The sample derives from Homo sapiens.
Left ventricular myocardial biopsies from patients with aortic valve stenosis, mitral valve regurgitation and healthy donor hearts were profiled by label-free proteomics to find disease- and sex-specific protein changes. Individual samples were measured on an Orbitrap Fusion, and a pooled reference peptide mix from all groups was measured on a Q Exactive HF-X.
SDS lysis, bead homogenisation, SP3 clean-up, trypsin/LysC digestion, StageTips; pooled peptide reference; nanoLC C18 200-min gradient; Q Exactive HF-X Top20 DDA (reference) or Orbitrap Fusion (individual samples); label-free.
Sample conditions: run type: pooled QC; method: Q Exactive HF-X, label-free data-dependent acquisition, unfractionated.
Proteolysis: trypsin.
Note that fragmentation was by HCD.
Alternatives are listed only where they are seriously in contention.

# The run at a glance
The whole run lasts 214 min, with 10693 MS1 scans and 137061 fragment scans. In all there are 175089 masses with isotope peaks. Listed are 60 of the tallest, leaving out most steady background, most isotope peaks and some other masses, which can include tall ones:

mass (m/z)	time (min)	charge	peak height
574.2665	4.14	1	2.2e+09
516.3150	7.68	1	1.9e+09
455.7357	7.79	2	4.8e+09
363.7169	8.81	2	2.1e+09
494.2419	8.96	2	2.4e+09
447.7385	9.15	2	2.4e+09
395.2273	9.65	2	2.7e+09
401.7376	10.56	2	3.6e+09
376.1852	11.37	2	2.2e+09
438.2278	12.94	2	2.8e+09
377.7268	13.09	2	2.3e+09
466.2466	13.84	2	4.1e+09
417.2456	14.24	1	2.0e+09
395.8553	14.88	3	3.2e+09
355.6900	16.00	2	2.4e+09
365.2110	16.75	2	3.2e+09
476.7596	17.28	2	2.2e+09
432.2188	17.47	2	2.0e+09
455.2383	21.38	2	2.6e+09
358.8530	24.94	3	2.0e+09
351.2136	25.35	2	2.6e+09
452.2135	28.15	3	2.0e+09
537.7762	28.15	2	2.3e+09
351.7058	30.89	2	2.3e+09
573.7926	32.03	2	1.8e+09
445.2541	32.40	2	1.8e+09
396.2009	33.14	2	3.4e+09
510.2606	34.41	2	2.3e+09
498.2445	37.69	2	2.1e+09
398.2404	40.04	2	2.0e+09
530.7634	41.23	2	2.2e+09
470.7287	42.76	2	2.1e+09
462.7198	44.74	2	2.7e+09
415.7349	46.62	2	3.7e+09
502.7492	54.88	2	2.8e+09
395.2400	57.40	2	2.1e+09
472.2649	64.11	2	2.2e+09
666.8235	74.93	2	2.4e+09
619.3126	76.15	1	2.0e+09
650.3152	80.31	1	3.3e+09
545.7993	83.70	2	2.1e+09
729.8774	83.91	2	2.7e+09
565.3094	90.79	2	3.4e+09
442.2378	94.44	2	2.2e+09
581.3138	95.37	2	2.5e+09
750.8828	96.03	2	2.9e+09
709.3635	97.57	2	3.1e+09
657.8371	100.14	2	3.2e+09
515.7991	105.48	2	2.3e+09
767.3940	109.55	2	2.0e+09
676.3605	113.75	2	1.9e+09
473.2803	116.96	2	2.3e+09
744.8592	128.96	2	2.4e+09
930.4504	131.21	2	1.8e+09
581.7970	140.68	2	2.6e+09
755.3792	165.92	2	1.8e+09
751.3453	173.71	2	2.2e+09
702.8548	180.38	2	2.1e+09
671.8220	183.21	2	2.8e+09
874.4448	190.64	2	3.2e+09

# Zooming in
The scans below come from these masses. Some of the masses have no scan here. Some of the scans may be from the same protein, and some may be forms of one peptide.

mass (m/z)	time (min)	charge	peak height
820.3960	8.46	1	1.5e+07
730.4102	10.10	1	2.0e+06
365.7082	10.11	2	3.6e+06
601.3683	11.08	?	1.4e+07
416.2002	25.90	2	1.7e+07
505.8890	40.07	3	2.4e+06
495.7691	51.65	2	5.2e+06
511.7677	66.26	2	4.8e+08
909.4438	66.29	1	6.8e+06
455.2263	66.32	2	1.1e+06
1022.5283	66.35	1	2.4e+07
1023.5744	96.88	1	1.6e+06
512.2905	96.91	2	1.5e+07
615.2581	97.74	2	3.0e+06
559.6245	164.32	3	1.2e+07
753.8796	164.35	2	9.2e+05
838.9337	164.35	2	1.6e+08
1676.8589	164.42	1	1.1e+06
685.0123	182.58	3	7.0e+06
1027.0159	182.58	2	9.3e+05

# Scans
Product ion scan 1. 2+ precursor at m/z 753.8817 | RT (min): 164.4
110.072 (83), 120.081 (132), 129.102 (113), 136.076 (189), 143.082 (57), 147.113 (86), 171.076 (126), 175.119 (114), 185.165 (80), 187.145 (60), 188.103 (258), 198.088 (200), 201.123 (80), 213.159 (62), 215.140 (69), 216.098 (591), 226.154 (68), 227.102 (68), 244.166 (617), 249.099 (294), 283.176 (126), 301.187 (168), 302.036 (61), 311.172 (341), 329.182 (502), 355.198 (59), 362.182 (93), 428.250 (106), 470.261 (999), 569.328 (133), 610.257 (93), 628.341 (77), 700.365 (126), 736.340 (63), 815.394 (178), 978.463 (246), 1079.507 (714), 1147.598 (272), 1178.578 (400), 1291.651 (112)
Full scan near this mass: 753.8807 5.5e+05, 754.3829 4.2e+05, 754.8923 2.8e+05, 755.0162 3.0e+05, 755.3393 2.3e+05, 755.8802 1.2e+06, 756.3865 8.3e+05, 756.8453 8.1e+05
Assignments:
- y1 +K, 147.113
- y2 +P, 244.166
- y4 +PE, 470.261
- y5 +V, 569.328
- y6 +M, 700.365
- y7 +D, 815.394
- y8 +Y, 978.463
- y9 +T, 1079.507
- y10 +V, 1178.578
- y11 +L, 1291.651
- b2 +NT, 216.098
- b3 +L, 329.182
- b4 +V, 428.250
- y1-H2O, 129.102
- y2-H2O, 226.154
- y3-H2O, 355.198
- b2-H2O, 198.088
- b3-H2O, 311.172
- a2, 188.103
- a3, 301.187
- internal-LV-CO, 185.165
- internal-TL-CO, 187.145
- internal-VT, 201.123
- internal-LV, 213.159
- internal-TL, 215.140
- internal-PE, 227.102
- immonium Y, 136.076
Interpretation: NTLVTYDMVPEPK, secure
From: Cytochrome c oxidase subunit 5A, mitochondrial (COX5A, P20674)

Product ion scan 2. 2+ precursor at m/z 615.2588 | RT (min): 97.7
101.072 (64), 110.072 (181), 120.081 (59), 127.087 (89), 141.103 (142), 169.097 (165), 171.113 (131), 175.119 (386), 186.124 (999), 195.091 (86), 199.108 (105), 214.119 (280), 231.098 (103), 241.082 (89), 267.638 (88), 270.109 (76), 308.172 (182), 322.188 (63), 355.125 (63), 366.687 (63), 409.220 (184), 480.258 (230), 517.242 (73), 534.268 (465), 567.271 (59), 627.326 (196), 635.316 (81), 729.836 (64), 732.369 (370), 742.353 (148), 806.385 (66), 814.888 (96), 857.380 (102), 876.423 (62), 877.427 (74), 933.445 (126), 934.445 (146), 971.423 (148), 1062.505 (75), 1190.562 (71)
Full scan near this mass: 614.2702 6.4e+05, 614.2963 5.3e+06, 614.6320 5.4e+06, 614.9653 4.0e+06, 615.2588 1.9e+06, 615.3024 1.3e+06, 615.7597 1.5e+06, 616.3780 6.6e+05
Assignments:
- y1 +R, 175.119
- y2 +F, 322.188
- y3 +S, 409.220
- y4 +A, 480.258
- y5 +F, 627.326
- y6 +D, 742.353
- y7 +D, 857.380
- y8 +N, 971.423
- b2-H2O, 241.082
- b3-H2O, 355.125
- a2, 231.098
- immonium F, 120.081
Interpretation: EENDDFASFR, secure
From: Histidine-rich glycoprotein (HRG, P04196)
Looks chimeric with: NVLGHMQQGGSPTPFDR (3+, m/z 614.30): b2 214.119, y4 534.268, y5 635.316, y6 732.369, y8 876.423, y9 933.445

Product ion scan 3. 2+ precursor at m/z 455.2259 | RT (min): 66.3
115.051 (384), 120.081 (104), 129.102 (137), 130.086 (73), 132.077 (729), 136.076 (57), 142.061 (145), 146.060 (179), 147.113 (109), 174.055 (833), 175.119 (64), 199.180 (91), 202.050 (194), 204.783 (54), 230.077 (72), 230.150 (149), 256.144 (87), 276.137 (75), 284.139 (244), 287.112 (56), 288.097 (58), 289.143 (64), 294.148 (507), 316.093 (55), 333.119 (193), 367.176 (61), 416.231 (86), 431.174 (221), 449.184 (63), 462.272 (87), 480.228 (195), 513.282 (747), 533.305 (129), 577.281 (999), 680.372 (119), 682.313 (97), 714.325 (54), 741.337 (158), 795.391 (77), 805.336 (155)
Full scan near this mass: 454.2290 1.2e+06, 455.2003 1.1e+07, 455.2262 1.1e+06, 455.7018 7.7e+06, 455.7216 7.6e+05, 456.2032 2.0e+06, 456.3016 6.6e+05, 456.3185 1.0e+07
Assignments:
- y1 +R, 175.119
- y4 +STV, 462.272
- y5 +A, 533.305
- y6 +F, 680.372
- y7 +D, 795.391
- b2 +ND, 230.077
- immonium F, 120.081
Interpretation: NDFASTVR, probable
From: Cytochrome c oxidase subunit 5A, mitochondrial (COX5A, P20674)

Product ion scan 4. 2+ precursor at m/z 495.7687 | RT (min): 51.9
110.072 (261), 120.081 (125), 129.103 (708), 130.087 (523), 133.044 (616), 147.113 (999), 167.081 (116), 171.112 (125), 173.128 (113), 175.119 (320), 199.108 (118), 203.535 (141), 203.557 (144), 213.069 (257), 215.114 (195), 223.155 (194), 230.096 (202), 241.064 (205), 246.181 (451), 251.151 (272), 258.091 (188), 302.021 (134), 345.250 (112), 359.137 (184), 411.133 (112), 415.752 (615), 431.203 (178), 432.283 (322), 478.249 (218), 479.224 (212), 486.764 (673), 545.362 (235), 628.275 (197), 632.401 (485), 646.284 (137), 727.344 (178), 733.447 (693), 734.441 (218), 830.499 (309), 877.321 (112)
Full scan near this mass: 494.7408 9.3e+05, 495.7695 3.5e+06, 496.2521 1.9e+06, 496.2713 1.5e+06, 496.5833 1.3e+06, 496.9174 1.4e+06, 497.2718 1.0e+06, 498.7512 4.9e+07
Assignments:
- y1 +K, 147.113
- y2 +V, 246.181
- y3 +V, 345.250
- y4 +S, 432.283
- y5 +L, 545.362
- y6 +S, 632.401
- y7 +T, 733.447
- y8 +P, 830.499
- y8 2+, 415.752
- b2 +C(+57.02)P, 258.091
- b3 +T, 359.137
- b6 +SLS, 646.284
- y1-H2O, 129.103
- y1-NH3, 130.087
- b6-H2O, 628.275
- b7-H2O, 727.344
- a1, 133.044
- a2, 230.096
- precursor-H2O 2+, 486.764
- internal-PT-CO, 171.112
- internal-PT, 199.108
Interpretation: C(+57.02)PTSLSVVK, secure
From: Caveolae-associated protein 4 (CAVIN4, Q5BKX8)

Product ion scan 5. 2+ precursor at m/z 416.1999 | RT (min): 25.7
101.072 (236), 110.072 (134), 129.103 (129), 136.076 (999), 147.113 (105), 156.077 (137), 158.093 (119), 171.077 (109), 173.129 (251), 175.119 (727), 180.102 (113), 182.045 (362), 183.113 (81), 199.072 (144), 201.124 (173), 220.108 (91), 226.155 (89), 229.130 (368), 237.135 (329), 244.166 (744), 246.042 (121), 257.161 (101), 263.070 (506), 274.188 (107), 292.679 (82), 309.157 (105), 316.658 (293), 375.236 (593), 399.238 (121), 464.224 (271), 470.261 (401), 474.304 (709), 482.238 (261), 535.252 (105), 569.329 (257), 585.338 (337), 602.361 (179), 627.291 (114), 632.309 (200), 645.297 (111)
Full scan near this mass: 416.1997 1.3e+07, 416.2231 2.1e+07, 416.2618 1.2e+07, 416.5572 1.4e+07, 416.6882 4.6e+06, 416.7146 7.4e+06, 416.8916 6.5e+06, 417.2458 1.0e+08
Against scan 1, the neutral mass is about 675.36 Da lighter. Recurring here: that scan's y1, y2, y4 and y5.
Assignments:
- y1 +K, 147.113
- y2 +P, 244.166
- y4 +PE, 470.261
- y5 +V, 569.329
- b2 +DM(+15.99), 263.070
- y1-H2O, 129.103
- y2-H2O, 226.155
- b2-CH4SO, 199.072
Interpretation: DM(+15.99)VPEPK, secure
From: Cytochrome c oxidase subunit 5A, mitochondrial (COX5A, P20674)

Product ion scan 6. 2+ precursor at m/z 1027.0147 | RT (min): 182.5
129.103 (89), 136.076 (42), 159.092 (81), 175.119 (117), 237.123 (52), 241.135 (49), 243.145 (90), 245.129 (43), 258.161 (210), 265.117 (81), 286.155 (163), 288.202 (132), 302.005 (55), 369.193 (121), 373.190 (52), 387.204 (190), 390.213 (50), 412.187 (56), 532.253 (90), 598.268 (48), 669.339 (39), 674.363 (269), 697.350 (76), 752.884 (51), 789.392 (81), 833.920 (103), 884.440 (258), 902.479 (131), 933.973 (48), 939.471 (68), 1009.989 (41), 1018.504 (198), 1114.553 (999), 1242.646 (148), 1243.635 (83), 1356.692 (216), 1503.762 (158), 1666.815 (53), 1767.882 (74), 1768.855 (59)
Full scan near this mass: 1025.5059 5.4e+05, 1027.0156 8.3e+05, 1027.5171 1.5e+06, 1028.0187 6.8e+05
Assignments:
- y1 +R, 175.119
- y2 +L, 288.202
- y5 +AWE, 674.363
- y6 +D, 789.392
- y7 +I, 902.479
- y9 +PD, 1114.553
- y10 +K, 1242.646
- y11 +N, 1356.692
- y12 +F, 1503.762
- y13 +Y, 1666.815
- y13 2+, 833.920
- y14 +T, 1767.882
- y14 2+, 884.440
- y15 2+ +V, 933.973
- b2 +WV, 286.155
- b3 +T, 387.204
- b7, 939.471
- b3-H2O, 369.193
- b4-H2O, 532.253
- a2, 258.161
- precursor-NH3 2+, 1018.504
- internal-TY-CO, 237.123
- internal-NK, 243.145
- internal-TY, 265.117
- internal-FNK, 390.213
- internal-TYF, 412.187
- immonium Y, 136.076
- immonium W, 159.092
Interpretation: WVTYFNKPDIDAWELR, secure
From: Cytochrome c oxidase subunit 5A, mitochondrial (COX5A, P20674)

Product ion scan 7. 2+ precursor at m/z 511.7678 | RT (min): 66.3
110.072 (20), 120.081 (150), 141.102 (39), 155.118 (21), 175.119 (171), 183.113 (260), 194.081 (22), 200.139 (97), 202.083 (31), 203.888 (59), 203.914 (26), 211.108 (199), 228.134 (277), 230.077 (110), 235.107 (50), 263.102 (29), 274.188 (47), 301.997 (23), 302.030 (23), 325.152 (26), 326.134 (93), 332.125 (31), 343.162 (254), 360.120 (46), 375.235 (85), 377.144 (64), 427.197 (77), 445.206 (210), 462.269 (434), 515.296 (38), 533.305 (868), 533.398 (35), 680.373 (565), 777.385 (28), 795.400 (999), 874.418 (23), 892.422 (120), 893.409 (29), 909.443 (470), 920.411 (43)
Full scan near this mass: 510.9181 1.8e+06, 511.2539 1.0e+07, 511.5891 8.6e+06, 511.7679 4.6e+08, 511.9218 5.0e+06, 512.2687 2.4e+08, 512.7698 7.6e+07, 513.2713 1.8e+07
Relative to scan 3, the neutral mass is about 113.08 Da heavier. The peaks in common include that scan's y1, y4, y5, y6 and y7. Shifted by that mass: scan 3's b2 to 343.162 (b3 here).
Assignments:
- y1 +R, 175.119
- y2 +V, 274.188
- y3 +T, 375.235
- y4 +S, 462.269
- y5 +A, 533.305
- y6 +F, 680.373
- y7 +D, 795.400
- y8 +N, 909.443
- b2 +LN, 228.134
- b3 +D, 343.162
- y5-H2O, 515.296
- y7-H2O, 777.385
- y8-NH3, 892.422
- b2-NH3, 211.108
- b3-H2O, 325.152
- b3-NH3, 326.134
- a2, 200.139
- internal-ND-CO, 202.083
- internal-ND, 230.077
- internal-DF-CO, 235.107
- internal-DF, 263.102
- internal-NDF, 377.144
- immonium F, 120.081
Interpretation: LNDFASTVR, secure
From: Cytochrome c oxidase subunit 5A, mitochondrial (COX5A, P20674)

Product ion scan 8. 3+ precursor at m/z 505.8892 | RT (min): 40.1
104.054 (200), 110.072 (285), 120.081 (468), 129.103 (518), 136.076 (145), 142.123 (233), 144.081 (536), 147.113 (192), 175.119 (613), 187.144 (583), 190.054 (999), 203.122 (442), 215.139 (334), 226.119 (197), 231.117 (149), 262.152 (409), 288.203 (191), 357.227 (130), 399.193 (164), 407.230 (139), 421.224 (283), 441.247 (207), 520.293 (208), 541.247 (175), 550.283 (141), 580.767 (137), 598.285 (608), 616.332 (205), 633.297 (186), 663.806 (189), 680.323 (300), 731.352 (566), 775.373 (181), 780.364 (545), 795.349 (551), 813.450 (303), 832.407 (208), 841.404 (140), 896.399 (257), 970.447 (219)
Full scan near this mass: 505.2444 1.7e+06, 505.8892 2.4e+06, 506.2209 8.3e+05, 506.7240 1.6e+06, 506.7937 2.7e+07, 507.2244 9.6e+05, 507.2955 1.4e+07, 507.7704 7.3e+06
Assignments:
- y1 +R, 175.119
- y4 +THH, 550.283
- y6 +QY, 841.404
- y7 +E, 970.447
- y9 2+ +PQ, 598.285
- y9 3+, 399.193
- y10 2+ +M, 663.806
- b1 +(+42.01)-M(+15.99), 190.054
- y8-NH3 2+, 541.247
- immonium M, 104.054
- immonium H, 110.072
- immonium Y, 136.076
Interpretation: (+42.01)-M(+15.99)MPQEQYTHHR, secure
From: Isoform 2 of Delta-sarcoglycan (SGCD, Q92629-2) (or a close relative)
Looks chimeric with: LTDC(+57.02)VVM(+15.99)R (2+, m/z 505.25): b2 215.139, y3 421.224, y4 520.293, y5 680.323, y6 795.349, y7 896.399

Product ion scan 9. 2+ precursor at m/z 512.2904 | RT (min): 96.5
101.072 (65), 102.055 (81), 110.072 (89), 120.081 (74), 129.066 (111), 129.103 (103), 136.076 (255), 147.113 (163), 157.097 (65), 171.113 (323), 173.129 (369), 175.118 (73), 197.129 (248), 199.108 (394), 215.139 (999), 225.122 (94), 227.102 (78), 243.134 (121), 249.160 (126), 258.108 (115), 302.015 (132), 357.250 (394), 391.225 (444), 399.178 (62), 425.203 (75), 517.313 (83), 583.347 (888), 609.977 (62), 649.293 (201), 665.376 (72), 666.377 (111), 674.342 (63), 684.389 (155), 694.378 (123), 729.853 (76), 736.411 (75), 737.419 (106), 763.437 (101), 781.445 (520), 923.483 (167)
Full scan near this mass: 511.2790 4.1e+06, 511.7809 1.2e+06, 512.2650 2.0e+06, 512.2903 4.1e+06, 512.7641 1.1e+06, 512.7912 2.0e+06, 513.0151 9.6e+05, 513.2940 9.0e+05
Assignments:
- y1 +K, 147.113
- y3 +PL, 357.250
- y5 +PE, 583.347
- y6 +T, 684.389
- y7 +P, 781.445
- y7 2+, 391.225
- b2 +EI, 243.134
- y1-H2O, 129.103
- y6-H2O, 666.377
- y7-H2O, 763.437
- b2-H2O, 225.122
- a1, 102.055
- a2, 215.139
- internal-PT-CO, 171.113
- internal-PT, 199.108
- internal-PE, 227.102
- internal-PTPE, 425.203
Interpretation: EIPTPEPLK, secure
From: Caveolae-associated protein 4 (CAVIN4, Q5BKX8)

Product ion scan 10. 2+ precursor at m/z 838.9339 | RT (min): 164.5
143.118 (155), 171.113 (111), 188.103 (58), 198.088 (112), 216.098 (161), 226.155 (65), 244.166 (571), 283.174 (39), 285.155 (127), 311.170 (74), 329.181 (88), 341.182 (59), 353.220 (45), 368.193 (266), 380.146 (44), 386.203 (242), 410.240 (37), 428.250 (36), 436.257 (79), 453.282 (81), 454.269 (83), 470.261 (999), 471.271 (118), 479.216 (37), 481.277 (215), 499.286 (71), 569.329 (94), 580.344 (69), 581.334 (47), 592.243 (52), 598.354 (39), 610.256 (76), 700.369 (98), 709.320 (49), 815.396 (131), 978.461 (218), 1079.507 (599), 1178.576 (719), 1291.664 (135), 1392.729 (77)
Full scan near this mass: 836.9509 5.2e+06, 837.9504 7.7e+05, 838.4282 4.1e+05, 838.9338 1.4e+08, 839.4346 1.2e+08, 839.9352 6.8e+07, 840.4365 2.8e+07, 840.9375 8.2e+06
Against scan 1, this peptide measures about 170.10 Da heavier. The two peak together, so the shorter may have broken off the longer in the ion source. Recurring here: scan 1's y4, y5, y6, y7, y8, y9, y10 and y11. Shifted by that mass: scan 1's b2 to 386.203 (b4 here), b3 to 499.286 (b5 here), b4 to 598.354 (b6 here).
Assignments:
- y2 +PK, 244.166
- y4 +PE, 470.261
- y5 +V, 569.329
- y6 +M, 700.369
- y7 +D, 815.396
- y8 +Y, 978.461
- y9 +T, 1079.507
- y10 +V, 1178.576
- y11 +L, 1291.664
- b2 +GI, 171.113
- b3 +N, 285.155
- b4 +T, 386.203
- b5 +L, 499.286
- b6 +V, 598.354
- y2-H2O, 226.155
- b4-H2O, 368.193
- b5-H2O, 481.277
- b6-H2O, 580.344
- b6-NH3, 581.334
- a2, 143.118
- internal-NT-CO, 188.103
- internal-NT-H2O, 198.088
- internal-NT, 216.098
- internal-INT-H2O, 311.170
- internal-INT, 329.181
- internal-TYD, 380.146
- internal-NTLV, 428.250
- internal-VTYD, 479.216
Interpretation: GINTLVTYDMVPEPK, secure
From: Cytochrome c oxidase subunit 5A, mitochondrial (COX5A, P20674)

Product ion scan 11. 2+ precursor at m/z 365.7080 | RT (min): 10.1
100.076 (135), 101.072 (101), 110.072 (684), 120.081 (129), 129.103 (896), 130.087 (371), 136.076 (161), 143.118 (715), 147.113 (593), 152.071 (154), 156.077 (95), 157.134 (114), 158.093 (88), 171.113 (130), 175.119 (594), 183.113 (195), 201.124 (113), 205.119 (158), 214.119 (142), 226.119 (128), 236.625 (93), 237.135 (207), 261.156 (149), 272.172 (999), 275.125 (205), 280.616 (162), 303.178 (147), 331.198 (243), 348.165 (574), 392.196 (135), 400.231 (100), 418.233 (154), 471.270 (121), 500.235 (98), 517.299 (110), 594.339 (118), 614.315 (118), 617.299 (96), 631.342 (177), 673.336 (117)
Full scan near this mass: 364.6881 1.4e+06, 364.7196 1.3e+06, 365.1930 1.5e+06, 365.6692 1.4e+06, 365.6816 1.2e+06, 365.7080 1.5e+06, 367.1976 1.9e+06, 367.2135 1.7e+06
Assignments:
- y1 +K, 147.113
- y3 +PS, 331.198
- y4 +S, 418.233
- y5 +V, 517.299
- y6 +N, 631.342
- b2 +VN, 214.119
- y1-H2O, 129.103
- y1-NH3, 130.087
- y6-NH3, 614.315
Interpretation: VNVSPSK, secure
From: HLA class II histocompatibility antigen, DP beta 1 chain (HLA-DPB1, P04440)

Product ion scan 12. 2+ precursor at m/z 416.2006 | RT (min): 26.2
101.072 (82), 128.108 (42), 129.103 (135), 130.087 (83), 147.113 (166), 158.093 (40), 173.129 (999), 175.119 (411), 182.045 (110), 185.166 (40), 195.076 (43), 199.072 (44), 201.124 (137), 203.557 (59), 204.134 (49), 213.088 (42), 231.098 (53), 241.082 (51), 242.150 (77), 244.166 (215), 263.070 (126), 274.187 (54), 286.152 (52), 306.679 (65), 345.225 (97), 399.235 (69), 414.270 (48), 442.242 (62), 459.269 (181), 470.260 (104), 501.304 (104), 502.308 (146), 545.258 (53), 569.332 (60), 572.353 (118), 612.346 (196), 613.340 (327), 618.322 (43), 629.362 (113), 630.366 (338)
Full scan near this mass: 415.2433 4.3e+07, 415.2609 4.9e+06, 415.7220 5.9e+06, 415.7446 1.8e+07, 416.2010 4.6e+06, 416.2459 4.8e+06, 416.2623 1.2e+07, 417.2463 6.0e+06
The same precursor as scan 5. Recurring here: that scan's b2, y1, y2, y4 and y5.
Assignments:
- y1 +K, 147.113
- y2 +P, 244.166
- y4 +PE, 470.260
- y5 +V, 569.332
- b2 +DM(+15.99), 263.070
- y1-H2O, 129.103
- y1-NH3, 130.087
- b2-CH4SO, 199.072
Interpretation: DM(+15.99)VPEPK, favoured
From: Cytochrome c oxidase subunit 5A, mitochondrial (COX5A, P20674), if the peptide is right

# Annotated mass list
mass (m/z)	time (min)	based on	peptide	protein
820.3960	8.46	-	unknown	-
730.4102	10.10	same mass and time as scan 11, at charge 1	VNVSPSK	HLA-DPB1
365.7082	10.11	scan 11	VNVSPSK	HLA-DPB1
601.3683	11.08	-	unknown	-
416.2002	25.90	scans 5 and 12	DM(+15.99)VPEPK	COX5A
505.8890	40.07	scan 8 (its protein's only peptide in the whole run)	(+42.01)-M(+15.99)MPQEQYTHHR	SGCD (or a close relative) (rests on one peptide)
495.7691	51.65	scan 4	C(+57.02)PTSLSVVK	CAVIN4
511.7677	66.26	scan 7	LNDFASTVR	COX5A
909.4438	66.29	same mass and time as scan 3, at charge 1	NDFASTVR	COX5A
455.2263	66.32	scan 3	NDFASTVR	COX5A
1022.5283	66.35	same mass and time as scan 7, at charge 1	LNDFASTVR	COX5A
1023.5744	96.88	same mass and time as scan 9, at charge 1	EIPTPEPLK	CAVIN4
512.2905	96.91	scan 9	EIPTPEPLK	CAVIN4
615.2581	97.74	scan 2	EENDDFASFR	HRG
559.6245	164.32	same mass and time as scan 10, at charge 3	GINTLVTYDMVPEPK	COX5A
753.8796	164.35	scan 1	NTLVTYDMVPEPK	COX5A
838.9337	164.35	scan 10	GINTLVTYDMVPEPK	COX5A
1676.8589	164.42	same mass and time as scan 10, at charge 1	GINTLVTYDMVPEPK	COX5A
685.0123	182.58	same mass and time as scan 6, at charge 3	WVTYFNKPDIDAWELR	COX5A
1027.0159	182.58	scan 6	WVTYFNKPDIDAWELR	COX5A

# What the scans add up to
- Scans 1, 3, 5, 6, 7 and 10: 6 peptides of Cytochrome c oxidase subunit 5A, mitochondrial (COX5A, P20674). These scans cover residues 56-71, 73-87 and 99-107 of its 150 residues. Scan 12 may belong here too.
- Scans 4 and 9: 2 peptides of Caveolae-associated protein 4 (CAVIN4, Q5BKX8). These scans cover residues 141-149 and 333-341 of its 364 residues.